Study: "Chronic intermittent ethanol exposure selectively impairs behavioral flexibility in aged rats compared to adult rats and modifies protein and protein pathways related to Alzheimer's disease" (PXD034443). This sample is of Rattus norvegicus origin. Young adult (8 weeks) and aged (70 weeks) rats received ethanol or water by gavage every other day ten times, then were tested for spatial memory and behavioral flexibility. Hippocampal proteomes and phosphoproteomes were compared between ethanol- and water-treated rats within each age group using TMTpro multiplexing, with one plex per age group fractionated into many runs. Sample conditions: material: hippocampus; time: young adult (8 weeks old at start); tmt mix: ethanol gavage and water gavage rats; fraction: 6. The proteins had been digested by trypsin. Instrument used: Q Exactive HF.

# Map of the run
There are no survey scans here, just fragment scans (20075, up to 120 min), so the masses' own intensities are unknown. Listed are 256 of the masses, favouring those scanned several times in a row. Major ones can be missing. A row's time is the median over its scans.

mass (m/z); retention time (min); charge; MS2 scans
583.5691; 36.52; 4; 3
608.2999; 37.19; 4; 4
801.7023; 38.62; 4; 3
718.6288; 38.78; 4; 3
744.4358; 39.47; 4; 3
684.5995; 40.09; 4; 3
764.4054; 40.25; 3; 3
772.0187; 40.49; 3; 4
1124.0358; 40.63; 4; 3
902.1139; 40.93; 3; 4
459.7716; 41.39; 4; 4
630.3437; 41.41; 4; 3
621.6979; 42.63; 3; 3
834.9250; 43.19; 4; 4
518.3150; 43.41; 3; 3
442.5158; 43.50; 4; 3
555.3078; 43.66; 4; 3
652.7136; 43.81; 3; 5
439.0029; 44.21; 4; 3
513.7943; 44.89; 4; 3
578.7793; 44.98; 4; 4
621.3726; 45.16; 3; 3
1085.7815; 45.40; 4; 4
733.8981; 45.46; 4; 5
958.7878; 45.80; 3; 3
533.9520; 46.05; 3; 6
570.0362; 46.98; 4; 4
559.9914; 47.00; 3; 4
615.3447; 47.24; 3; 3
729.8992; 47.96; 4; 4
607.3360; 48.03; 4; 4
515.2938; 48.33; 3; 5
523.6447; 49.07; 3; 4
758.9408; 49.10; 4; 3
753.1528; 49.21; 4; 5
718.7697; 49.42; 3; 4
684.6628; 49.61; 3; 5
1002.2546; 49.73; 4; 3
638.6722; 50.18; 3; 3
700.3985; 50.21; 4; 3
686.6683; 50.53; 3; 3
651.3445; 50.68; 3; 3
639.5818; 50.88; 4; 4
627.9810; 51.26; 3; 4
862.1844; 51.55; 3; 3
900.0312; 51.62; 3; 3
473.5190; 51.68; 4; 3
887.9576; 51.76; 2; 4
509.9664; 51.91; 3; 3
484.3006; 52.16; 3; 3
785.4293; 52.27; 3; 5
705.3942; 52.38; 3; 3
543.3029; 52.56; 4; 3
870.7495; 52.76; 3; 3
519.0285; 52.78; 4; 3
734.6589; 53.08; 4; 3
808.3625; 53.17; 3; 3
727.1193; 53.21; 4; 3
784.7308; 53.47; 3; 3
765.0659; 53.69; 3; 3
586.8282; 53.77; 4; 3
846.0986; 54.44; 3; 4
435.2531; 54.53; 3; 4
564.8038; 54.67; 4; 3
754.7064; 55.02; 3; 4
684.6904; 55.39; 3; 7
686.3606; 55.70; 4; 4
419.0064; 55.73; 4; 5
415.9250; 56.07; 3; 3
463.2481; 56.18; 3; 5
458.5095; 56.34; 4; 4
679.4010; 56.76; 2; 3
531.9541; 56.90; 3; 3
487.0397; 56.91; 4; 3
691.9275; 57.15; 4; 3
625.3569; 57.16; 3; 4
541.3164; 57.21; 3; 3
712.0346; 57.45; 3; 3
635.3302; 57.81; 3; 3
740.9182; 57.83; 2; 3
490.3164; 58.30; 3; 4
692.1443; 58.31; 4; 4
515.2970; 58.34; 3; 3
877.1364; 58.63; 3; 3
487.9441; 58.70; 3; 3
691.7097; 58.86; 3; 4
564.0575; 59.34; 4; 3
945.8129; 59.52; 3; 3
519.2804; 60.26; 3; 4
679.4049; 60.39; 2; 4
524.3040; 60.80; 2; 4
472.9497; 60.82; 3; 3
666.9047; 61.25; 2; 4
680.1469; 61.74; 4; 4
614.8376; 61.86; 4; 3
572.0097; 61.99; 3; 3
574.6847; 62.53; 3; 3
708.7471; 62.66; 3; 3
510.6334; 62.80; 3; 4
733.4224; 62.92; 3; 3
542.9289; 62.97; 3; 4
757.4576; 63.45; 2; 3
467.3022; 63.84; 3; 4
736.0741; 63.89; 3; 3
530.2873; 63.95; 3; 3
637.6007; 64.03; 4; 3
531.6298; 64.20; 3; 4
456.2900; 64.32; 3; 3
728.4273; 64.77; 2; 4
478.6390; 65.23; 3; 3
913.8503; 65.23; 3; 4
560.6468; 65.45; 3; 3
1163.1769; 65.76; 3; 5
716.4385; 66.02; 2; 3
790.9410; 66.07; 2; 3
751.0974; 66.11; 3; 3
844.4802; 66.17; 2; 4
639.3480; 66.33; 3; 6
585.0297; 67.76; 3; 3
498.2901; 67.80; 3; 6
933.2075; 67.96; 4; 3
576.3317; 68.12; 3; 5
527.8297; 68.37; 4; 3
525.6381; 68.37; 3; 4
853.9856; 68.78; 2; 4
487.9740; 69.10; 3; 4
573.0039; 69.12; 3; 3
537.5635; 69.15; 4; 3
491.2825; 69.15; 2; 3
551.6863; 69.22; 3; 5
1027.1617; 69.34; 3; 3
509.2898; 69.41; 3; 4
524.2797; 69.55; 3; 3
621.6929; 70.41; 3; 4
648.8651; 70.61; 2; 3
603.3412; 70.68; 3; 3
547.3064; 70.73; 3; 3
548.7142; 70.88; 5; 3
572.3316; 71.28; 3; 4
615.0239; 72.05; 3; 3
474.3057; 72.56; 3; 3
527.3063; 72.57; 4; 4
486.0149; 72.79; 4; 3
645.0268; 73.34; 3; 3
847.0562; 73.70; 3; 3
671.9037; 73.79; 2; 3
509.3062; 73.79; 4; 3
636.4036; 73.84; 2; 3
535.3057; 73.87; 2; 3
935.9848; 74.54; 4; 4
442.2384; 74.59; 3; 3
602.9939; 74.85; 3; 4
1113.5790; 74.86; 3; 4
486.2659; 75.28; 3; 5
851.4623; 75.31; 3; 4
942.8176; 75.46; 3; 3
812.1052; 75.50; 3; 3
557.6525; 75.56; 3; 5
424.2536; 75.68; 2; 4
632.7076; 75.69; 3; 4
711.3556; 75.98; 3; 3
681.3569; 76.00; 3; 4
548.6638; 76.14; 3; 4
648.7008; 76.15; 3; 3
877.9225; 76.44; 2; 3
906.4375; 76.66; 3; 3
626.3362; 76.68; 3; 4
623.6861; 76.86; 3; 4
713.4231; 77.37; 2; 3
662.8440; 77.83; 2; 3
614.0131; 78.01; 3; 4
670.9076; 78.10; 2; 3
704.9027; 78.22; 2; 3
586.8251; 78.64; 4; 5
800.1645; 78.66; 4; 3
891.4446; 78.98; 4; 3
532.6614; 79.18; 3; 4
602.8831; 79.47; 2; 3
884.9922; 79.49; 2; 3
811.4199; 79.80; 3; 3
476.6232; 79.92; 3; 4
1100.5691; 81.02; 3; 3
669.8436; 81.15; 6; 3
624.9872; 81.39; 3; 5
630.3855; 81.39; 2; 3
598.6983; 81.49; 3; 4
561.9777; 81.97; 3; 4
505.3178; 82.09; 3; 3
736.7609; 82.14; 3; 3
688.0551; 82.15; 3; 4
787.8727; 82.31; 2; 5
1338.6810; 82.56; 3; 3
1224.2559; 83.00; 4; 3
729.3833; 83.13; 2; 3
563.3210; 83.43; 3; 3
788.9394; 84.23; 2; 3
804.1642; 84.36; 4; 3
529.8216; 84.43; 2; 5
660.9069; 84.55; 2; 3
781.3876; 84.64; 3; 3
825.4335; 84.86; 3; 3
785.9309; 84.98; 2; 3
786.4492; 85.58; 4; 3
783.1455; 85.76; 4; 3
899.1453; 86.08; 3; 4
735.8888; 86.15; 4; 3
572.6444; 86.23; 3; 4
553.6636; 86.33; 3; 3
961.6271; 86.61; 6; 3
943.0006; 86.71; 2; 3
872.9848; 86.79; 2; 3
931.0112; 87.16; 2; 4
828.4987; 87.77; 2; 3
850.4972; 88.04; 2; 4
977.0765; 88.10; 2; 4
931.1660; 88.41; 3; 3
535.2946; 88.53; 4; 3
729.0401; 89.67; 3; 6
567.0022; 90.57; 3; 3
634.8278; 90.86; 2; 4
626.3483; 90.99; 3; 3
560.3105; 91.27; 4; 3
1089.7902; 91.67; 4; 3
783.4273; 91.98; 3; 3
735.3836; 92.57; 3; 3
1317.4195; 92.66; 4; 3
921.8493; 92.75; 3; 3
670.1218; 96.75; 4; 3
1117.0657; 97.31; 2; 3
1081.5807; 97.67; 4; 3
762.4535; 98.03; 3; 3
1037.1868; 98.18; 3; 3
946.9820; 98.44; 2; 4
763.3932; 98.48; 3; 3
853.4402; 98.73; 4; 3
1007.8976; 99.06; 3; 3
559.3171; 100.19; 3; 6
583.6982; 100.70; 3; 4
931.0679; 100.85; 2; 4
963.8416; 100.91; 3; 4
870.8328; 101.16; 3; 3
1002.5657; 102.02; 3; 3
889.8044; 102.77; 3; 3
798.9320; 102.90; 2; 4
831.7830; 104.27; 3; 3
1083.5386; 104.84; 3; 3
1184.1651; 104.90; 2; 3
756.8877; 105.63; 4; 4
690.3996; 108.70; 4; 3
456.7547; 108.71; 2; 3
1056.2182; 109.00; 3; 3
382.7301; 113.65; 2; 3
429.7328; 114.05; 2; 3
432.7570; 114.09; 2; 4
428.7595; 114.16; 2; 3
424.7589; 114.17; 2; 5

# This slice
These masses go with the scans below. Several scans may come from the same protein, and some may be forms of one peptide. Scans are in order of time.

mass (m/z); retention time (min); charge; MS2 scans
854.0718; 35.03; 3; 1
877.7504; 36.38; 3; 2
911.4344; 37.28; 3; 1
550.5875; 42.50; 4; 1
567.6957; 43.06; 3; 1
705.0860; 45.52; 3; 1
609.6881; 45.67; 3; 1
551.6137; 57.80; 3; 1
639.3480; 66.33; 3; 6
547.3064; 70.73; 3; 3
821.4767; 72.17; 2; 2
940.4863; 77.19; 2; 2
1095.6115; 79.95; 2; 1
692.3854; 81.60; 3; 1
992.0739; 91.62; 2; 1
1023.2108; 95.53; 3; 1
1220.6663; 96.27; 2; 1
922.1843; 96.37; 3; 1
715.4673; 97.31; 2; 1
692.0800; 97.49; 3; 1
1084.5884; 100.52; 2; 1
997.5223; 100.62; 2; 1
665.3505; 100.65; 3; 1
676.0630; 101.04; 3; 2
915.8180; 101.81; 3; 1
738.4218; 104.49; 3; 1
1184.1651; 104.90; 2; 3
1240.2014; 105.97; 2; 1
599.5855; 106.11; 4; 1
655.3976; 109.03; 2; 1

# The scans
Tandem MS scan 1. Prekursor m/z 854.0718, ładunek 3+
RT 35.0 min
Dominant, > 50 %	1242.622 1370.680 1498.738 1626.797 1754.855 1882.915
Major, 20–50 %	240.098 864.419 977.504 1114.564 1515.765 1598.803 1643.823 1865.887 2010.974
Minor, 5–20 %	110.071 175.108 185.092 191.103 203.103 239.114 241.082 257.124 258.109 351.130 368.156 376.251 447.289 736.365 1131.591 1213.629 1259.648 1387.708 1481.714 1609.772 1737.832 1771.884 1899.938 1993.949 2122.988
Candidates:
1. [+304.2071]-AAC[+57.0215]EQLHQQQQQQQEETTA (confidence 99%)
Source protein: Purine rich element binding protein A (Pura, A0A8I5YBE8)
Ion assignments: 1626.797 (b11), 1498.738 (b10), 1754.855 (b12), 1370.680 (b9), 1882.915 (b13), 1242.622 (b8), 977.504 (b6), 864.419 (b5), 1114.564 (b7), 2010.974 (b14), 240.098 (int(EQ-H2O)), 1865.887 (b13-NH3), 1598.803 (a11), 1737.832 (b12-NH3), 191.103 (y2), 1609.772 (b11-NH3), 736.365 (b4), 185.092 (int(TT-H2O)), 257.124 (int(QQ)), 447.289 (b2), 203.103 (int(TT)), 110.071 (immonium H), 258.109 (int(EQ)), 1993.949 (b14-NH3), 1481.714 (b10-NH3), 376.251 (b1), 2122.988 (b15-NH3), 175.108 (int(TT-CO))

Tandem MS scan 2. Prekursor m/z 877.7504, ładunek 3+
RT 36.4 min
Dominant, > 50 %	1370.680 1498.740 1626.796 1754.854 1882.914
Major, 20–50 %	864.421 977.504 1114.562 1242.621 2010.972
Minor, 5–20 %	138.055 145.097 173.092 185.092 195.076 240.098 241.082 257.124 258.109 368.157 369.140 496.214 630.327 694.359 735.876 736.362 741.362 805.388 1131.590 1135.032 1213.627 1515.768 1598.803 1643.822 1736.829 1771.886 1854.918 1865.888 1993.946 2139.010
Compared with scan 1, the neutral mass is about 71.04 Da heavier. The peaks in common include that scan's b7, b8, b9, b10, b11, b12, b13 and b14.
Candidates:
1. [+304.2071]-AAC[+57.0215]EQLHQQQQQQQEETTAA (confidence 99%)
Source protein: Purine rich element binding protein A (Pura, A0A8I5YBE8)
Ion assignments: 1754.854 (b12), 1498.740 (b10), 1626.796 (b11), 1882.914 (b13), 1370.680 (b9), 1242.621 (b8), 1114.562 (b7), 977.504 (b6), 2010.972 (b14), 864.421 (b5), 1865.888 (b13-NH3), 240.098 (int(EQ-H2O)), 1598.803 (a11), 805.388 (b11-NH3^2+), 173.092 (int(TA)), 257.124 (int(QQ)), 258.109 (int(EQ)), 1993.946 (b14-NH3), 736.362 (b4), 1854.918 (a13), 741.362 (b10-NH3^2+), 1135.032 (b16^2+), 145.097 (int(TA-CO))

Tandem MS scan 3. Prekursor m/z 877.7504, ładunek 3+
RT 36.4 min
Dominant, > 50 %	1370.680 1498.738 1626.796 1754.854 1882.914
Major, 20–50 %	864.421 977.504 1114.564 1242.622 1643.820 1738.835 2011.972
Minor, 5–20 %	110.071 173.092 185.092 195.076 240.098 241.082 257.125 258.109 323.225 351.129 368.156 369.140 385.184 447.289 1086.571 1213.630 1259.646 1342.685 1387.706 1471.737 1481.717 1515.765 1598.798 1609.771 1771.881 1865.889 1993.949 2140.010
Same precursor as scan 2 and at about the same time. Shared peaks include scan 2's b6, b7, b8, b9, b10, b11, b12 and b13.
Candidates:
1. [+304.2071]-AAC[+57.0215]EQLHQQQQQQQEETTAA (confidence 99%)
Source protein: Purine rich element binding protein A (Pura, A0A8I5YBE8)
Ion assignments: 1626.796 (b11), 1498.738 (b10), 1754.854 (b12), 1370.680 (b9), 1882.914 (b13), 1242.622 (b8), 1114.564 (b7), 977.504 (b6), 864.421 (b5), 1865.889 (b13-NH3), 2140.010 (b15), 240.098 (int(EQ-H2O)), 257.125 (int(QQ)), 1481.717 (b10-NH3), 1609.771 (b11-NH3), 1598.798 (a11), 1993.949 (b14-NH3), 447.289 (b2), 258.109 (int(EQ)), 173.092 (int(TA)), 1086.571 (a7), 1342.685 (a9), 110.071 (immonium H), 385.184 (int(QQQ))

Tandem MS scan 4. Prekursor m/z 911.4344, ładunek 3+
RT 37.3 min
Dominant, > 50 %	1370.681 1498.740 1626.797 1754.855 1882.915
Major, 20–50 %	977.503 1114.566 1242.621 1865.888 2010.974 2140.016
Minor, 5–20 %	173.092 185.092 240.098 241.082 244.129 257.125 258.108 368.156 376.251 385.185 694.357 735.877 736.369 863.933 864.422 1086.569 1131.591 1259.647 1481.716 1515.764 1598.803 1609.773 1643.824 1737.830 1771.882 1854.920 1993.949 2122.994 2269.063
Against scan 2, the neutral mass is about 101.05 Da heavier. Recurring here: that scan's b7, b8, b9, b10, b11, b12, b13 and b14.
Candidates:
1. [+304.2071]-AAC[+57.0215]EQLHQQQQQQQEETTAAT (confidence 99%)
Source protein: Purine rich element binding protein A (Pura, A0A8I5YBE8)
Ion assignments: 1626.797 (b11), 1754.855 (b12), 1882.915 (b13), 1498.740 (b10), 1370.681 (b9), 2010.974 (b14), 1242.621 (b8), 2140.016 (b15), 1114.566 (b7), 977.503 (b6), 1865.888 (b13-NH3), 1737.830 (b12-NH3), 1609.773 (b11-NH3), 864.422 (b5), 1598.803 (a11), 1993.949 (b14-NH3), 240.098 (int(EQ-H2O)), 2122.994 (b15-NH3), 257.125 (int(QQ)), 1481.716 (b10-NH3), 173.092 (y2-H2O), 2269.063 (b16), 1854.920 (a13), 736.369 (b4), 244.129 (y3-H2O), 258.108 (int(EQ)), 376.251 (b1), 1086.569 (a7), 385.185 (int(QQQ))

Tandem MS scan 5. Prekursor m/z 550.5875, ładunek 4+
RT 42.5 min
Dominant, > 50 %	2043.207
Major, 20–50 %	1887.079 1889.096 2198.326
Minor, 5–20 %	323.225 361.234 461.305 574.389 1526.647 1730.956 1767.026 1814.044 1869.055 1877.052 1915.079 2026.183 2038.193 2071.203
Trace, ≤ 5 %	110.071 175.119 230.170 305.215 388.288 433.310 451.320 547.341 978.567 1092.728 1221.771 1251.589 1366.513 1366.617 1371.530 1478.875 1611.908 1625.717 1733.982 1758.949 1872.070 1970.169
Candidates:
1. [+304.2071]-EILK[+304.2071]EQENRK[+304.2071] (confidence 90%)
Source protein: Parkinson disease protein 7 homolog (Park7, O88767)
Ion assignments: 361.234 (y3^2+), 305.215 (tag ion), 451.320 (y1), 1221.771 (b5), 978.567 (y5), 1478.875 (b7), 1092.728 (b4), 433.310 (y1-H2O), 547.341 (b2)

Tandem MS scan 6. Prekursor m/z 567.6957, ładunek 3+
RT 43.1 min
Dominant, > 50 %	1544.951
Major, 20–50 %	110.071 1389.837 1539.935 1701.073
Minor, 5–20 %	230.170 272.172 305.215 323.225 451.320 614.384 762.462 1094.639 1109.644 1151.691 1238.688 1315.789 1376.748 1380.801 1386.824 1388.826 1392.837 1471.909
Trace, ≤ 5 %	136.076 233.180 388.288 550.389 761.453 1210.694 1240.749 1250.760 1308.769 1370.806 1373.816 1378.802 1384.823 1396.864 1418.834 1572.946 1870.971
Candidates:
1. [+304.2071]-GVK[+304.2071]EEVK[+304.2071] (confidence 90%)
Source protein: Histone deacetylase 1 (Hdac1, Q4QQW4)
Ion assignments: 1701.073 (p), 451.320 (y1), 305.215 (tag ion), 1151.691 (b5), 1250.760 (b6), 550.389 (y2)

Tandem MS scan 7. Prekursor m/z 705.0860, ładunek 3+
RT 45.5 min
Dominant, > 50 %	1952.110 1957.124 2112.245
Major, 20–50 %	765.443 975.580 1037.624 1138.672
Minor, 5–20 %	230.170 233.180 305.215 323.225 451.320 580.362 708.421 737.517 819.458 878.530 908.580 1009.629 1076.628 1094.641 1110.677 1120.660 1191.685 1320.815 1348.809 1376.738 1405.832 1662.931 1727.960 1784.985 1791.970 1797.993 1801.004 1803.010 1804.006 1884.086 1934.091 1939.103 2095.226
Candidates:
1. [+304.2071]-K[+304.2071]GNETPLGQEK[+304.2071] (confidence 99%)
Source protein: RCG51505, isoform CRA_a (Palm3, A6IYB5)
Ion assignments: 1138.672 (b5), 975.580 (y6), 765.443 (y4), 1037.624 (b4), 451.320 (y1), 1348.809 (b7), 1110.677 (a5), 580.362 (y2), 1009.629 (a4), 1076.628 (y7), 1405.832 (b8), 1120.660 (b5-H2O), 878.530 (y5), 1320.815 (a7), 1376.738 (y10), 1662.931 (b10), 737.517 (b1), 305.215 (tag ion), 908.580 (b3), 708.421 (y3)

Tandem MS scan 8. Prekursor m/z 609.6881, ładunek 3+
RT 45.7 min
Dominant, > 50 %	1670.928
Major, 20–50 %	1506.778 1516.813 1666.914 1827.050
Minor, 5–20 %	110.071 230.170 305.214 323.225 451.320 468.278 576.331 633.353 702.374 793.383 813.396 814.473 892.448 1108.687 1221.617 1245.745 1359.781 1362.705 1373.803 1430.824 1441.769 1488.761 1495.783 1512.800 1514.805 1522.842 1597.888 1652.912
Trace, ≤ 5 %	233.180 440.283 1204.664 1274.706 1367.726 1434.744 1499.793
Candidates:
1. [+304.2071]-YSEEMK[+304.2071]K[+304.2071] (confidence 90%)
Source protein: Purine rich element binding protein A (Pura, A0A8I5YBE8)
Ion assignments: 1827.050 (p), 451.320 (y1), 305.214 (tag ion), 1359.781 (y6), 468.278 (b1), 813.396 (b4), 440.283 (a1)

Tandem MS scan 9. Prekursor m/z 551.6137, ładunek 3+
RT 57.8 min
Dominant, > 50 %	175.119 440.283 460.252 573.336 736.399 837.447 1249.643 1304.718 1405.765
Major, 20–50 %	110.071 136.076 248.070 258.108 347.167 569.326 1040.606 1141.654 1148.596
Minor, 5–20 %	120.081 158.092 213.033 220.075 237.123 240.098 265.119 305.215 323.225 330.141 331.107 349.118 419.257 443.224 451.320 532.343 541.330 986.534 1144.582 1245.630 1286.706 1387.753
Candidates:
1. [+304.2071]-SC[+57.0215]TYTYLLGDR (confidence 99%)
Source protein: Persulfide dioxygenase ETHE1, mitochondrial (Ethe1, A6J903)
Ion assignments: 573.336 (y5), 736.399 (y6), 175.119 (y1), 460.252 (y4), 837.447 (y7), 347.167 (y3), 136.076 (immonium Y), 330.141 (y3-NH3), 158.092 (y1-NH3), 443.224 (y4-NH3), 305.215 (tag ion)

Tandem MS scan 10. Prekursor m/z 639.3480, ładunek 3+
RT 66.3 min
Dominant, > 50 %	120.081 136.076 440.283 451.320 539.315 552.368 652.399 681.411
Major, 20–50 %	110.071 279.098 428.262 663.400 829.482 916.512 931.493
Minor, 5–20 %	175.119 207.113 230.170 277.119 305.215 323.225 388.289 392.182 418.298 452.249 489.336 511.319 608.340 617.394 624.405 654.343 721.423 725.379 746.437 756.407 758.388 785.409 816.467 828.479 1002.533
Candidates:
1. [+304.2071]-YALYDASFETK[+304.2071] (confidence 99%)
Source protein: Destrin (Dstn, Q7M0E3)
Ion assignments: 652.399 (b3), 539.315 (b2), 552.368 (y2), 136.076 (immonium Y), 440.283 (a1), 681.411 (y3), 451.320 (y1), 120.081 (immonium F), 279.098 (int(YD)), 663.400 (y3-H2O), 305.215 (tag ion), 624.405 (a3), 392.182 (int(LYD)), 828.479 (y4), 511.319 (a2), 277.119 (int(FE))

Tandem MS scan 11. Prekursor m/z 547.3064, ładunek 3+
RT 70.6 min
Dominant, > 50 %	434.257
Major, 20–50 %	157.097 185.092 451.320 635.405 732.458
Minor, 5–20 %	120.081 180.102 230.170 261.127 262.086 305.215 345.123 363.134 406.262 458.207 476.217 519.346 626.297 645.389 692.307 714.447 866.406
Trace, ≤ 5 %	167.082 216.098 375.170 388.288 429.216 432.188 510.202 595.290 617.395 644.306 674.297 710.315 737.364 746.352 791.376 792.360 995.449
Candidates:
1. IM[+15.9949]NTFSVVPSPK[+304.2071] (confidence 99%)
Source protein: Tubulin beta-5 chain (Tubb5, P69897) (or a close relative)
Ion assignments: 732.458 (y4), 451.320 (y1), 635.405 (y3), 261.127 (b2), 692.307 (b6-H2O), 476.217 (b4), 345.123 (int(M[+15.9949]NT-H2O)), 363.134 (int(M[+15.9949]NT)), 305.215 (tag ion), 120.081 (immonium F), 714.447 (y4-H2O), 458.207 (b4-H2O), 792.360 (b7-NH3), 375.170 (b3), 617.395 (y3-H2O), 710.315 (b6), 510.202 (int(M[+15.9949]NTF)), 791.376 (b7-H2O)

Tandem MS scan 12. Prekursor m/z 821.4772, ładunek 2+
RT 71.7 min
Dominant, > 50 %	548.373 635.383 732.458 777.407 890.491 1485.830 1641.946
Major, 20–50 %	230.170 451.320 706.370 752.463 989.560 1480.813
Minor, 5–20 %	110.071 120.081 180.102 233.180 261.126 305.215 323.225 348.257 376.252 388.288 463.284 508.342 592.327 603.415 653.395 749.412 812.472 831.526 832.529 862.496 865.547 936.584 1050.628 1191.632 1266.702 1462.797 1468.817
Candidates:
1. [+304.2071]-ASENAIVW[+15.9949]K[+304.2071] (confidence 90%)
Source protein: AP-2 complex subunit mu (Ap2m1, P84092)
Ion assignments: 1641.946 (p), 890.491 (b6), 635.383 (y2-H2O), 777.407 (b5), 989.560 (b7), 451.320 (y1), 752.463 (y3), 706.370 (b4), 305.215 (tag ion), 376.252 (b1), 653.395 (y2), 592.327 (b3), 862.496 (a6), 749.412 (a5), 1191.632 (b8), 865.547 (y4), 812.472 (p-H2O^2+), 348.257 (a1), 1266.702 (y8), 936.584 (y5), 1050.628 (y6), 463.284 (b2)

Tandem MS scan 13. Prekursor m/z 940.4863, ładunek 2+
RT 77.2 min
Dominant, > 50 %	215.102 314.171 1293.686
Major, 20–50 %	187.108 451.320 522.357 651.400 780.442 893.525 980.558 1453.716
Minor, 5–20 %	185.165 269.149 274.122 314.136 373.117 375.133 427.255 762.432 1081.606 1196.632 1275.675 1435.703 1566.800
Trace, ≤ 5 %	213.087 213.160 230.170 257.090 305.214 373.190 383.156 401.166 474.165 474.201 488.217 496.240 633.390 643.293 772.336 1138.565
Candidates:
1. DVVIC[+57.0215]PDTSLEEAK[+304.2071] (confidence 99%)
Source protein: Parkinson disease protein 7 homolog (Park7, O88767)
Ion assignments: 1293.686 (y9), 314.171 (b3), 215.102 (b2), 780.442 (y4), 522.357 (y2), 1453.716 (y10), 651.400 (y3), 451.320 (y1), 187.108 (a2), 980.558 (y6), 893.525 (y5), 1081.606 (y7), 427.255 (b4), 1275.675 (y9-H2O), 1435.703 (y10-H2O), 1196.632 (y8), 274.122 (int(IC[+57.0215])), 314.136 (int(PDT)), 762.432 (y4-H2O), 373.117 (int(C[+57.0215]PD)), 1566.800 (y11), 185.165 (int(VI-CO)), 474.165 (int(C[+57.0215]PDT)), 643.293 (int(PDTSLE)), 213.087 (int(PD)), 305.214 (tag ion), 213.160 (int(VI)), 633.390 (y3-H2O), 373.190 (int(VIC[+57.0215])), 401.166 (int(PDTS))

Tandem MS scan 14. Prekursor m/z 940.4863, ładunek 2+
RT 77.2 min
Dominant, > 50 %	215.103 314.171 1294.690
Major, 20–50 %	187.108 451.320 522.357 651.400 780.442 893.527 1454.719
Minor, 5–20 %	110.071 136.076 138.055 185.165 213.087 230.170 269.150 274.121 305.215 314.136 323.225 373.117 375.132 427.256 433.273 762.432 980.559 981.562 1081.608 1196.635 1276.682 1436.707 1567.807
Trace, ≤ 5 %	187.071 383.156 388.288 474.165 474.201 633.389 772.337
The same precursor as scan 13 and at about the same time. The peaks in common include scan 13's y1, y2, y3, y4, y5, y6, y7 and y8.
Candidates:
1. DVVIC[+57.0215]PDTSLEEAK[+304.2071] (confidence 99%)
Source protein: Parkinson disease protein 7 homolog (Park7, O88767)
Ion assignments: 314.171 (b3), 215.103 (b2), 780.442 (y4), 451.320 (y1), 651.400 (y3), 522.357 (y2), 187.108 (a2), 893.527 (y5), 1081.608 (y7), 427.256 (b4), 980.559 (y6), 1196.635 (y8), 274.121 (int(IC[+57.0215])), 314.136 (int(PDT)), 762.432 (y4-H2O), 305.215 (tag ion), 213.087 (int(PD)), 373.117 (int(C[+57.0215]PD)), 474.165 (int(C[+57.0215]PDT)), 633.389 (y3-H2O)

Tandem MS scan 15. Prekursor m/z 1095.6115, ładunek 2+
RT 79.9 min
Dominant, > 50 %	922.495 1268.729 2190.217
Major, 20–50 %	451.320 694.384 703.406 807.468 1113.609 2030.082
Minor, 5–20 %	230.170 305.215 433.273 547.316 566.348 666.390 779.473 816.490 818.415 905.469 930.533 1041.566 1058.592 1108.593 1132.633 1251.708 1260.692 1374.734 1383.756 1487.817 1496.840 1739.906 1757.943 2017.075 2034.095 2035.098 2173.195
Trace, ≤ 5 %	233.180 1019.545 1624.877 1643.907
Candidates:
1. [+304.2071]-QNFIDPLQNLHDK[+304.2071] (confidence 99%)
Source protein: Endophilin-A1 (Sh3gl2, O35179)
Ion assignments: 1268.729 (y8), 922.495 (b5), 2190.217 (p), 703.406 (y3), 694.384 (b3), 451.320 (y1), 807.468 (b4), 566.348 (y2), 433.273 (b1), 1383.756 (y9), 930.533 (y5), 666.390 (a3), 816.490 (y4), 547.316 (b2), 1739.906 (b12), 1041.566 (y6-NH3), 1132.633 (b7), 305.215 (tag ion), 1251.708 (y8-NH3), 1487.817 (b10), 1374.734 (b9), 1058.592 (y6), 1260.692 (b8), 1757.943 (y12), 905.469 (b5-NH3), 779.473 (a4), 1496.840 (y10), 1019.545 (b6), 1624.877 (b11), 1643.907 (y11)

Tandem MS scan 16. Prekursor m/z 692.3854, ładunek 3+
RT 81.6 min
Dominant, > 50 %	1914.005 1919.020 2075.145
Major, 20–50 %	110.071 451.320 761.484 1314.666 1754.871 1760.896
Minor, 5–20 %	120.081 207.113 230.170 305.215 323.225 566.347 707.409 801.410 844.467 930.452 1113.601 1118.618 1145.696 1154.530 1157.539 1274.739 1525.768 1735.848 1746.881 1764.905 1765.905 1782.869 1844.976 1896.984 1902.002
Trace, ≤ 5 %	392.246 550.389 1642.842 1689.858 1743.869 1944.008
Candidates:
1. [+304.2071]-SFFDELRDPNVK[+304.2071] (confidence 99%)
Source protein: Glycogen synthase kinase-3 beta (Gsk3b, P18266)
Ion assignments: 2075.145 (p), 451.320 (y1), 1314.666 (b8), 761.484 (y4), 120.081 (immonium F), 801.410 (b4), 1274.739 (y8), 930.452 (b5), 1145.696 (y7), 305.215 (tag ion), 1525.768 (b10), 392.246 (b1), 550.389 (y2)

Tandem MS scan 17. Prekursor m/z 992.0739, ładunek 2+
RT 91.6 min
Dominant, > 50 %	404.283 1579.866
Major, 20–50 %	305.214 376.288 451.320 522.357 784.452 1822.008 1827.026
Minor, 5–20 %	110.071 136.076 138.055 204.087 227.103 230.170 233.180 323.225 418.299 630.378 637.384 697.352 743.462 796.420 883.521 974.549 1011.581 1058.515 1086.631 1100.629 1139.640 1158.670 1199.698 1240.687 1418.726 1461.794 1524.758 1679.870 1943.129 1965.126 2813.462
Candidates:
1. [+304.2071]-VPELTQQVFDAK[+304.2071] (confidence 99%)
Source protein: Tubulin beta-5 chain (Tubb5, P69897)
Ion assignments: 404.283 (b1), 1579.866 (y11), 376.288 (a1), 522.357 (y2), 451.320 (y1), 784.452 (y4), 305.214 (tag ion), 883.521 (y5), 637.384 (y3), 1011.581 (y6), 630.378 (b3), 1240.687 (y8), 1461.794 (b10), 697.352 (int(PELTQQ)), 1100.629 (b7), 1199.698 (b8), 743.462 (b4), 227.103 (int(PE)), 1139.640 (y7)

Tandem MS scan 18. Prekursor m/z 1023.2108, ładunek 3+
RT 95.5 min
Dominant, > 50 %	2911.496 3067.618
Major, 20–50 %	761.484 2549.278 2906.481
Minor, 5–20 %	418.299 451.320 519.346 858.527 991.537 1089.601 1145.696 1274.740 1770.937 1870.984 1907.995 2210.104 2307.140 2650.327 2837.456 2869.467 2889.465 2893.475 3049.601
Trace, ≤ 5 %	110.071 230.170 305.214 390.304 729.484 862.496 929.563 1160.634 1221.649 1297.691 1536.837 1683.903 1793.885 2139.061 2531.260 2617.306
Compared with scan 16, this peptide measures about 992.48 Da heavier. The peaks in common include that scan's y1, y4, y7 and y8. Shifted by that mass: that scan's b4 to 1793.885 (b13 here), b8 to 2307.140 (b17 here).
Candidates:
1. [+304.2071]-LTPLEAC[+57.0215]AHSFFDELRDPNVK[+304.2071] (confidence 99%)
Source protein: Glycogen synthase kinase-3 beta (Gsk3b, P18266)
Ion assignments: 3067.618 (p), 2549.278 (y19), 761.484 (y4), 519.346 (b2), 2307.140 (b17), 418.299 (b1), 2650.327 (y20), 1274.740 (y8), 451.320 (y1), 2210.104 (y16), 1770.937 (y12), 1907.995 (y13), 1089.601 (b7), 858.527 (b5), 1145.696 (y7), 305.214 (tag ion), 390.304 (a1), 1793.885 (b13), 1683.903 (y11), 1160.634 (b8), 2139.061 (y15), 110.071 (immonium H), 1297.691 (b9), 2531.260 (y19-H2O), 929.563 (b6), 729.484 (b4), 2617.306 (b20), 1536.837 (y10)

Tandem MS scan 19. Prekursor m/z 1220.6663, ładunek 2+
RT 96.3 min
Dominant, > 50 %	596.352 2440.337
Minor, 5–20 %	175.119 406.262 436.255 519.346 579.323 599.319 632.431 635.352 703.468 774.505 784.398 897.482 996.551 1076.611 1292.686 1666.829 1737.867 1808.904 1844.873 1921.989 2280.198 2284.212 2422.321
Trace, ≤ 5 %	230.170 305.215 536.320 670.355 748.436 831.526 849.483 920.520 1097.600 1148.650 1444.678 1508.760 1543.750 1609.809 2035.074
Candidates:
1. [+304.2071]-TLLAAGTTDSEGVATLPLSYR (confidence 99%)
Source protein: Family with sequence similarity 171, member A2 (Fam171a2, D3ZT47)
Ion assignments: 2440.337 (p), 1292.686 (y12), 632.431 (b3), 703.468 (b4), 1808.904 (y18), 519.346 (b2), 1666.829 (y16), 1737.867 (y17), 635.352 (y5), 406.262 (b1), 774.505 (b5), 1076.611 (y10), 175.119 (y1), 1921.989 (y19), 1148.650 (b9), 920.520 (y8), 305.215 (tag ion), 1508.760 (y14), 2035.074 (y20), 831.526 (b6), 1609.809 (y15), 748.436 (y6), 849.483 (y7)
Likely interfering peptide: [+304.2071]-MYANLVTGEC[+57.0215]VWDPPAGVR (2+), giving 596.352 (y6), 599.319 (b2), 670.355 (b3), 784.398 (b4), 897.482 (b5), 996.551 (b6), 1097.600 (b7)

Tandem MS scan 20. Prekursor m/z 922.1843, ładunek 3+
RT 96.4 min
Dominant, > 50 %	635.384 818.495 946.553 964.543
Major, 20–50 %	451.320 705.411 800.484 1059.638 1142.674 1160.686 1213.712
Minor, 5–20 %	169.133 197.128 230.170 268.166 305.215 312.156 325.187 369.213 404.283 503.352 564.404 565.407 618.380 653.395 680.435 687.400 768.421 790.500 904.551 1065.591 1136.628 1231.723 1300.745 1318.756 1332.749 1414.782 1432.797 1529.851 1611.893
Candidates:
1. [+304.2071]-VVDSLQLTASNPVATPVDW[+15.9949]K[+304.2071] (confidence 90%)
Source protein: Peroxiredoxin-6 (Prdx6, O35244)
Ion assignments: 635.384 (y2-H2O), 946.553 (b6), 964.543 (y5), 818.495 (b5), 705.411 (b4), 451.320 (y1), 1059.638 (b7), 1142.674 (b8-H2O), 1160.686 (b8), 800.484 (b5-H2O), 1213.712 (b9-H2O), 169.133 (int(PV-CO)), 768.421 (y3), 1065.591 (y6), 618.380 (b3), 687.400 (b4-H2O), 653.395 (y2), 1332.749 (y9), 197.128 (int(PV)), 1136.628 (y7), 268.166 (int(PVA)), 404.283 (b1), 1414.782 (b11-H2O), 1432.797 (b11), 1318.756 (b10), 503.352 (b2), 1231.723 (b9), 1300.745 (b10-H2O), 312.156 (int(PVD)), 369.213 (int(PVAT)), 305.215 (tag ion), 1611.893 (b13-NH3), 790.500 (a5), 1529.851 (b12)

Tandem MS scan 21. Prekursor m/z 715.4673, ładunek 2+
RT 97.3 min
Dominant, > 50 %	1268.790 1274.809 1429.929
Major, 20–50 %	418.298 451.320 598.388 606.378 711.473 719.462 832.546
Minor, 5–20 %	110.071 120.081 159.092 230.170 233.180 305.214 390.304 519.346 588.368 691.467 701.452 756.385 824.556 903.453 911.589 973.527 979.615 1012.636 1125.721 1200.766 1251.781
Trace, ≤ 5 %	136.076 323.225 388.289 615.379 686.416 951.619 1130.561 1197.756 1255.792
Candidates:
1. [+304.2071]-LTSILFK[+304.2071] (confidence 99%)
Source protein: Diaphanous-related formin 2 (Diaph2, A0A8I5ZUN2)
Ion assignments: 1429.929 (p), 832.546 (b5), 719.462 (b4), 711.473 (y3), 451.320 (y1), 598.388 (y2), 418.298 (b1), 606.378 (b3), 1012.636 (y6), 305.214 (tag ion), 979.615 (b6), 120.081 (immonium F), 911.589 (y5), 390.304 (a1), 519.346 (b2), 691.467 (a4), 701.452 (b4-H2O), 824.556 (y4), 588.368 (b3-H2O), 951.619 (a6)

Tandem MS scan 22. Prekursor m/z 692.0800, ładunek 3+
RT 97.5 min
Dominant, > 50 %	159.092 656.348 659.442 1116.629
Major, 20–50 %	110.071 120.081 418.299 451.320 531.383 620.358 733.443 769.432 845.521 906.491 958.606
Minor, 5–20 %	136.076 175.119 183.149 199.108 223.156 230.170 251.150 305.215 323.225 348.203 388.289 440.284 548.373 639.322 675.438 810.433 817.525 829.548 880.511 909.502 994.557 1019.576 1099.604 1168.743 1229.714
Candidates:
1. [+304.2071]-LIQWLPLHLPQQQR (confidence 99%)
Source protein: Acyl-CoA dehydrogenase family, member 10 (Acad10, A0ABZ3NNP8)
Ion assignments: 1116.629 (y9), 656.348 (y5), 659.442 (b3), 159.092 (immonium W), 110.071 (immonium H), 845.521 (b4), 906.491 (y7), 769.432 (y6), 958.606 (b5), 531.383 (b2), 418.299 (b1), 1019.576 (y8), 817.525 (a4), 305.215 (tag ion), 639.322 (y5-NH3), 251.150 (int(LH)), 175.119 (y1), 348.203 (int(PLH)), 1168.743 (b7), 1229.714 (y10), 223.156 (int(LH-CO)), 1099.604 (y9-NH3)

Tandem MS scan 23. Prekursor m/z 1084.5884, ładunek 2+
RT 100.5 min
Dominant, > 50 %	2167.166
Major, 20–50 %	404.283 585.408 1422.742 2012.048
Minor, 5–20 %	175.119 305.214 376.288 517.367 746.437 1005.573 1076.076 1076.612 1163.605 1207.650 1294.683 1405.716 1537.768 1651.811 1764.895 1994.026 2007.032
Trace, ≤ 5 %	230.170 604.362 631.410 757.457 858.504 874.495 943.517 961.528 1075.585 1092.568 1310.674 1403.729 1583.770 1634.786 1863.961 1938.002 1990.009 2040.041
Candidates:
1. [+304.2071]-VLNDQSMAFTGDALLIR (confidence 99%)
Source protein: Persulfide dioxygenase ETHE1, mitochondrial (Ethe1, A6J903)
Ion assignments: 585.408 (y5), 1422.742 (y13), 404.283 (b1), 1764.895 (y16), 746.437 (b4), 1651.811 (y15), 175.119 (y1), 1163.605 (b8), 1294.683 (y12), 376.288 (a1), 1076.076 (p-NH3^2+), 517.367 (b2), 305.214 (tag ion), 1076.612 (y10), 1537.768 (y14), 1405.716 (y13-NH3), 1207.650 (y11), 1005.573 (y9), 1092.568 (b7), 874.495 (b5), 961.528 (b6), 631.410 (b3), 1583.770 (b12), 858.504 (y8), 1075.585 (p-H2O^2+), 1310.674 (b9), 757.457 (y7), 943.517 (b6-H2O), 1863.961 (b15-NH3), 1634.786 (y15-NH3)

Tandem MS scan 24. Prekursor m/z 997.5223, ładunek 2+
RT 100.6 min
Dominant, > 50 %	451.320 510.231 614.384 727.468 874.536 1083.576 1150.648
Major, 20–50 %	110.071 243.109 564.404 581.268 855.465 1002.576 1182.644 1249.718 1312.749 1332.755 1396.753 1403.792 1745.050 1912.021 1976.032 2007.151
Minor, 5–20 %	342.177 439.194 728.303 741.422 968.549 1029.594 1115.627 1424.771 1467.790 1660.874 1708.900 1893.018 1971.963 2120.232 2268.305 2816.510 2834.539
Candidates:
1. QNVNAAM[+15.9949]VFEFLYK[+304.2071] (confidence 99%)
Source protein: AP-2 complex subunit mu (Ap2m1, P84092)
Ion assignments: 1150.648 (y6), 614.384 (y2), 451.320 (y1), 874.536 (y4), 727.468 (y3), 510.231 (b5-NH3), 1249.718 (y7), 581.268 (b6-NH3), 243.109 (b2), 1332.755 (y8-CH4SO), 1403.792 (y9-CH4SO), 1396.753 (y8), 1467.790 (y9), 728.303 (b7-NH3), 342.177 (b3), 439.194 (b4-NH3)

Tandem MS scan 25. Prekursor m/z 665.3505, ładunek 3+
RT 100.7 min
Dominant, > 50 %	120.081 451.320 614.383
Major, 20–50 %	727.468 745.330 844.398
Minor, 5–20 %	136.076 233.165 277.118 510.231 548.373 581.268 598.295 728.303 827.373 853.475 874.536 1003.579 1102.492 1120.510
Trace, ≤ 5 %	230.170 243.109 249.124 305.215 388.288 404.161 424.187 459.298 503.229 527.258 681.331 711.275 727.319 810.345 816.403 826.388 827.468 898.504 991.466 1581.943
Same neutral mass as scan 24, in a different charge state and at about the same time. Recurring here: scan 24's b2, y1, y2, y3 and y4.
Candidates:
1. QNVNAAM[+15.9949]VFEFLYK[+304.2071] (confidence 99%)
Source protein: AP-2 complex subunit mu (Ap2m1, P84092)
Ion assignments: 120.081 (immonium F), 614.383 (y2), 451.320 (y1), 745.330 (b7), 844.398 (b8), 727.468 (y3), 598.295 (b6), 728.303 (b7-NH3), 136.076 (immonium Y), 277.118 (int(FE)), 874.536 (y4), 581.268 (b6-NH3), 510.231 (b5-NH3), 827.373 (b8-NH3), 1120.510 (b10), 1102.492 (b10-H2O), 1003.579 (y5), 527.258 (b5), 727.319 (b7-H2O), 305.215 (tag ion), 249.124 (int(FE-CO)), 991.466 (b9), 826.388 (b8-H2O), 404.161 (int(NAAM[+15.9949])), 243.109 (b2), 816.403 (a8), 424.187 (int(FEF)), 681.331 (b7-CH4SO)

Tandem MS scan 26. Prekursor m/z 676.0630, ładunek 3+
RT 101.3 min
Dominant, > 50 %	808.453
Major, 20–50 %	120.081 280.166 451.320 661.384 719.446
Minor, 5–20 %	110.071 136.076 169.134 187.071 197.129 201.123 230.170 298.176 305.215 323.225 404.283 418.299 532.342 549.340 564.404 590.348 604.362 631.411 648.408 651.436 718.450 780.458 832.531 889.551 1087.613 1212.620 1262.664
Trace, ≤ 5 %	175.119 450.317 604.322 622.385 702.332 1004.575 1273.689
Candidates:
1. [+304.2071]-IMVALGEEDLSIK[+304.2071] (confidence 99%)
Source protein: [Pyruvate dehydrogenase (acetyl-transferring)] kinase isozyme 2, mitochondrial (Pdk2, Q64536)
Ion assignments: 451.320 (y1), 719.446 (b4), 651.436 (y3), 648.408 (b3), 832.531 (b5), 564.404 (y2), 889.551 (b6), 418.299 (b1), 549.340 (b2), 305.215 (tag ion), 1262.664 (b9)

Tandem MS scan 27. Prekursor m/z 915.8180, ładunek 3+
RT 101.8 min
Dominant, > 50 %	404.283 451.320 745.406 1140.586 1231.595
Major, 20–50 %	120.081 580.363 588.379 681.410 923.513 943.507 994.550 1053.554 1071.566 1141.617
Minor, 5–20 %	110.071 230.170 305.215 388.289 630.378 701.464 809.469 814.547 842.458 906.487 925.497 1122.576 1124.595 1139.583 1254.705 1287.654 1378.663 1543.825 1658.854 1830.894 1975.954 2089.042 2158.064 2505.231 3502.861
Candidates:
1. [+304.2071]-VPEDPTQC[+57.0215]FLLFANQTEK[+304.2071] (confidence 99%)
Source protein: NADH-cytochrome b5 reductase 1 (Cyb5r1, Q5EB81)
Ion assignments: 745.406 (b4), 1231.595 (b8), 404.283 (b1), 451.320 (y1), 1071.566 (b7), 681.410 (y3), 943.507 (b6), 120.081 (immonium F), 994.550 (y6), 580.363 (y2), 1141.617 (y7), 923.513 (y5), 1053.554 (b7-H2O), 630.378 (b3), 925.497 (b6-H2O), 305.215 (tag ion), 1378.663 (b9), 809.469 (y4), 842.458 (b5), 1124.595 (y7-NH3), 1254.705 (y8), 906.487 (y5-NH3)

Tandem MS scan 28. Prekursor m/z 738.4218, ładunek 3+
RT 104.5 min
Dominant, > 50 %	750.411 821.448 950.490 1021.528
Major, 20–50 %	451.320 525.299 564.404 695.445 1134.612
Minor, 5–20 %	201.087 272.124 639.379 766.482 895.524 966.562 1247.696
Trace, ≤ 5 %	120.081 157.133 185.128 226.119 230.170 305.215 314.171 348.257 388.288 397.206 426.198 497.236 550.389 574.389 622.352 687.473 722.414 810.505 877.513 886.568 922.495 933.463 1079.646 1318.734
Candidates:
1. [+304.2071]-GYPQAEALLAEAMLK[+304.2071] (confidence 99%)
Source protein: Endophilin-A1 (Sh3gl2, O35179)
Ion assignments: 1021.528 (b7), 950.490 (b6), 750.411 (b4), 821.448 (b5), 451.320 (y1), 1134.612 (b8), 564.404 (y2), 525.299 (b2), 695.445 (y3), 766.482 (y4), 201.087 (int(AE)), 1247.696 (b9), 895.524 (y5), 966.562 (y6), 272.124 (int(AEA)), 426.198 (int(PQAE)), 226.119 (int(PQ)), 922.495 (a6), 1318.734 (b10), 622.352 (b3), 1079.646 (y7), 305.215 (tag ion), 933.463 (b6-NH3), 722.414 (a4), 185.128 (int(AL)), 314.171 (int(EAL)), 877.513 (y5-H2O), 497.236 (int(PQAEA)), 157.133 (int(AL-CO))

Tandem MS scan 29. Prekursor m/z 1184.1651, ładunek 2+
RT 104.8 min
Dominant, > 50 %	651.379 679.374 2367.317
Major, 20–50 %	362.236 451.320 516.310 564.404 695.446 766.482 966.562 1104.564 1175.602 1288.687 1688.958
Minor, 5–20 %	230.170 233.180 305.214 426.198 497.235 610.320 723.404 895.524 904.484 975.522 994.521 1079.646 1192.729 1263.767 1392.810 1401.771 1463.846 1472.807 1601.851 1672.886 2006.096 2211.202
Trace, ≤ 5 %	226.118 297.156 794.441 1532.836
Relative to scan 28, this peptide measures about 154.07 Da heavier. Recurring here: that scan's y1, y2, y3, y4, y5, y6 and y7. Shifted by that mass: that scan's b2 to 679.374 (b4 here), b4 to 904.484 (b6 here), b5 to 975.522 (b7 here), b6 to 1104.564 (b8 here), b7 to 1175.602 (b9 here).
Candidates:
1. [+304.2071]-GPGYPQAEALLAEAMLK[+304.2071] (confidence 99%)
Source protein: Endophilin-A1 (Sh3gl2, O35179)
Ion assignments: 679.374 (b4), 2367.317 (p), 651.379 (a4), 451.320 (y1), 1175.602 (b9), 966.562 (y6), 766.482 (y4), 362.236 (b1), 1288.687 (b10), 1104.564 (b8), 564.404 (y2), 1688.958 (y13), 695.446 (y3), 516.310 (b3), 895.524 (y5), 1079.646 (y7), 1401.771 (b11), 904.484 (b6), 975.522 (b7), 1263.767 (y9), 305.214 (tag ion), 1472.807 (b12), 1192.729 (y8), 610.320 (int(PQAEAL)), 426.198 (int(PQAE)), 497.235 (int(PQAEA)), 1601.851 (b13), 2006.096 (y16), 1392.810 (y10), 1463.846 (y11), 1672.886 (b14), 226.118 (int(PQ)), 297.156 (int(PQA))

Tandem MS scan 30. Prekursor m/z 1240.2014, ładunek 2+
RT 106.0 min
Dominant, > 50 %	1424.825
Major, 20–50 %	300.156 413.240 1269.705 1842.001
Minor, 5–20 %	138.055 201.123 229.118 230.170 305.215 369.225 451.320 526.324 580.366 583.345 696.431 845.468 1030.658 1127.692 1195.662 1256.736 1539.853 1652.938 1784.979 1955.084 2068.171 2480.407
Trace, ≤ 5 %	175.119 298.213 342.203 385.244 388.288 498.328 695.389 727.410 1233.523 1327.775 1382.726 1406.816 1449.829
Candidates:
1. DLAILLGMLDPAEK[+304.2071]DEK[+304.2071] (confidence 98%)
Source protein: Peroxiredoxin-6 (Prdx6, O35244)
Ion assignments: 1424.825 (y7), 300.156 (b3), 413.240 (b4), 1539.853 (y8), 526.324 (b5), 229.118 (b2), 451.320 (y1), 1127.692 (y4), 1652.938 (y9), 580.366 (y2), 696.431 (b7), 1256.736 (y5), 845.468 (int(PAEK[+304.2071]D)), 201.123 (a2), 305.215 (tag ion), 385.244 (a4), 695.389 (y3), 298.213 (int(LAI)), 498.328 (a5), 1406.816 (y7-H2O), 1327.775 (y6)

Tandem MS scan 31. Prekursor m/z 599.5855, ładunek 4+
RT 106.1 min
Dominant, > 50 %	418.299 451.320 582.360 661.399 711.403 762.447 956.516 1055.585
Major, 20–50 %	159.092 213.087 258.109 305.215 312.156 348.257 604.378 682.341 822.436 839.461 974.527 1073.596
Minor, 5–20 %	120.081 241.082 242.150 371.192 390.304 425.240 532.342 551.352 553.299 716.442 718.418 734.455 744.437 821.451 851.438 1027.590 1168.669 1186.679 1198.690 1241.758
Candidates:
1. [+304.2071]-LWGTPDVIQEIQEMK[+304.2071] (confidence 99%)
Source protein: Solute carrier family 2, facilitated glucose transporter member 3 (Slc2a3, Q07647)
Ion assignments: 451.320 (y1), 762.447 (b4), 661.399 (b3), 582.360 (y2), 418.299 (b1), 711.403 (y3), 1055.585 (b7-H2O), 956.516 (b6-H2O), 213.087 (int(PD)), 312.156 (int(PDV)), 682.341 (int(PDVIQE)), 839.461 (y4), 604.378 (b2), 974.527 (b6), 159.092 (immonium W), 1073.596 (b7), 258.109 (int(QE)), 822.436 (y4-NH3), 305.215 (tag ion), 1168.669 (b8-H2O), 371.192 (int(IQE)), 242.150 (int(IQ)), 734.455 (a4), 821.451 (y4-H2O), 425.240 (int(PDVI)), 390.304 (a1), 553.299 (int(PDVIQ)), 1186.679 (b8), 744.437 (b4-H2O)

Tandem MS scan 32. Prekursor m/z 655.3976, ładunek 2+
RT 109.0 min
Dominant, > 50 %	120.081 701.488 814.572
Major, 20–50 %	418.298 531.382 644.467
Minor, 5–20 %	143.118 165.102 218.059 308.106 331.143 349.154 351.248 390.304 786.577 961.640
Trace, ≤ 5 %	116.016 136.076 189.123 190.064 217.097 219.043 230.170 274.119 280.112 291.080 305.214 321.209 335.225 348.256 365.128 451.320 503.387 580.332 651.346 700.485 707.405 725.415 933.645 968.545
Candidates:
1. [+304.2071]-LIIGIFC[+57.0215]GL (confidence 99%)
Source protein: Solute carrier family 2, facilitated glucose transporter member 3 (Slc2a3, Q07647)
Ion assignments: 701.488 (b4), 814.572 (b5), 120.081 (immonium F), 531.382 (b2), 418.298 (b1), 644.467 (b3), 349.154 (y3), 786.577 (a5), 218.059 (int(C[+57.0215]G)), 961.640 (b6), 308.106 (int(FC[+57.0215])), 390.304 (a1), 331.143 (y3-H2O), 189.123 (y2), 305.214 (tag ion), 933.645 (a6), 503.387 (a2), 280.112 (int(FC[+57.0215]-CO)), 190.064 (int(C[+57.0215]G-CO)), 365.128 (int(FC[+57.0215]G))

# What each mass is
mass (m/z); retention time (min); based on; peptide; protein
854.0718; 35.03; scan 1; [+304.2071]-AAC[+57.0215]EQLHQQQQQQQEETTA; Pura
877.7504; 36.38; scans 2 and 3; [+304.2071]-AAC[+57.0215]EQLHQQQQQQQEETTAA; Pura
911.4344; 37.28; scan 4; [+304.2071]-AAC[+57.0215]EQLHQQQQQQQEETTAAT; Pura
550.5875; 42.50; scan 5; [+304.2071]-EILK[+304.2071]EQENRK[+304.2071]; Park7
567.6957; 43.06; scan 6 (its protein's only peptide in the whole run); [+304.2071]-GVK[+304.2071]EEVK[+304.2071]; Hdac1 (rests on one peptide)
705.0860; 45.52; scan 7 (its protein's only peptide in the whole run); [+304.2071]-K[+304.2071]GNETPLGQEK[+304.2071]; Palm3 (rests on one peptide)
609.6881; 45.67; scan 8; [+304.2071]-YSEEMK[+304.2071]K[+304.2071]; Pura
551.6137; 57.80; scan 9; [+304.2071]-SC[+57.0215]TYTYLLGDR; Ethe1
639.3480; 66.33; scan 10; [+304.2071]-YALYDASFETK[+304.2071]; Dstn
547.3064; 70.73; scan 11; IM[+15.9949]NTFSVVPSPK[+304.2071]; Tubb5 (or a close relative)
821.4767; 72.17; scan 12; [+304.2071]-ASENAIVW[+15.9949]K[+304.2071]; Ap2m1
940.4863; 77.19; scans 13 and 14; DVVIC[+57.0215]PDTSLEEAK[+304.2071]; Park7
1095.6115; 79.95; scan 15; [+304.2071]-QNFIDPLQNLHDK[+304.2071]; Sh3gl2
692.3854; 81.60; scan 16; [+304.2071]-SFFDELRDPNVK[+304.2071]; Gsk3b
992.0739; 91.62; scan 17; [+304.2071]-VPELTQQVFDAK[+304.2071]; Tubb5
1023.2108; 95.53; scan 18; [+304.2071]-LTPLEAC[+57.0215]AHSFFDELRDPNVK[+304.2071]; Gsk3b
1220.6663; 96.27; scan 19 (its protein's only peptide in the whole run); [+304.2071]-TLLAAGTTDSEGVATLPLSYR; Fam171a2 (rests on one peptide)
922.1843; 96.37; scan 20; [+304.2071]-VVDSLQLTASNPVATPVDW[+15.9949]K[+304.2071]; Prdx6
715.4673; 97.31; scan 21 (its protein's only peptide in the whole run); [+304.2071]-LTSILFK[+304.2071]; Diaph2 (rests on one peptide)
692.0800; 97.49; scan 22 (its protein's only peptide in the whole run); [+304.2071]-LIQWLPLHLPQQQR; Acad10 (rests on one peptide)
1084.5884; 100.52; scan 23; [+304.2071]-VLNDQSMAFTGDALLIR; Ethe1
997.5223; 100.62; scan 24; QNVNAAM[+15.9949]VFEFLYK[+304.2071]; Ap2m1
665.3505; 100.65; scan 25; QNVNAAM[+15.9949]VFEFLYK[+304.2071]; Ap2m1
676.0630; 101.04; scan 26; [+304.2071]-IMVALGEEDLSIK[+304.2071]; Pdk2
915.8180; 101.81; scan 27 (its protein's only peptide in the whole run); [+304.2071]-VPEDPTQC[+57.0215]FLLFANQTEK[+304.2071]; Cyb5r1 (rests on one peptide)
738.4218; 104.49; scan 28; [+304.2071]-GYPQAEALLAEAMLK[+304.2071]; Sh3gl2
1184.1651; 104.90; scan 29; [+304.2071]-GPGYPQAEALLAEAMLK[+304.2071]; Sh3gl2
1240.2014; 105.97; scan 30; DLAILLGMLDPAEK[+304.2071]DEK[+304.2071]; Prdx6
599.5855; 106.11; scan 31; [+304.2071]-LWGTPDVIQEIQEMK[+304.2071]; Slc2a3
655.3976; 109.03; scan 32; [+304.2071]-LIIGIFC[+57.0215]GL; Slc2a3

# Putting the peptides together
- Scans 1, 2, 3, 4 and 8: 4 peptides of Purine rich element binding protein A (Pura, A0A8I5YBE8). These scans cover residues 273-279 and 289-309 of its 321 residues.
- Scans 5, 13 and 14: 2 peptides of Parkinson disease protein 7 homolog (Park7, O88767). These scans cover residues 49-62 and 90-99 of its 189 residues.
- Scans 9 and 23: 2 peptides of Persulfide dioxygenase ETHE1, mitochondrial (Ethe1, A6J903). These scans cover residues 33-43 and 143-159 of its 254 residues.
- Scans 11 and 17: 2 peptides of Tubulin beta-5 chain (Tubb5, P69897). These scans cover residues 163-174 and 286-297 of its 444 residues. 1 of the peptides could also come from a close relative.
- Scans 12, 24 and 25: 2 peptides of AP-2 complex subunit mu (Ap2m1, P84092). These scans cover residues 71-84 and 346-354 of its 435 residues.
- Scans 15, 28 and 29: 3 peptides of Endophilin-A1 (Sh3gl2, O35179). These scans cover residues 83-99 and 137-149 of its 352 residues.
- Scans 16 and 18: 2 peptides of Glycogen synthase kinase-3 beta (Gsk3b, P18266). These scans cover residues 329-349 of its 420 residues.
- Scans 20 and 30: 2 peptides of Peroxiredoxin-6 (Prdx6, O35244). These scans cover residues 109-125 and 163-182 of its 224 residues.
- Scans 31 and 32: 2 peptides of Solute carrier family 2, facilitated glucose transporter member 3 (Slc2a3, Q07647). These scans cover residues 125-133 and 229-243 of its 493 residues.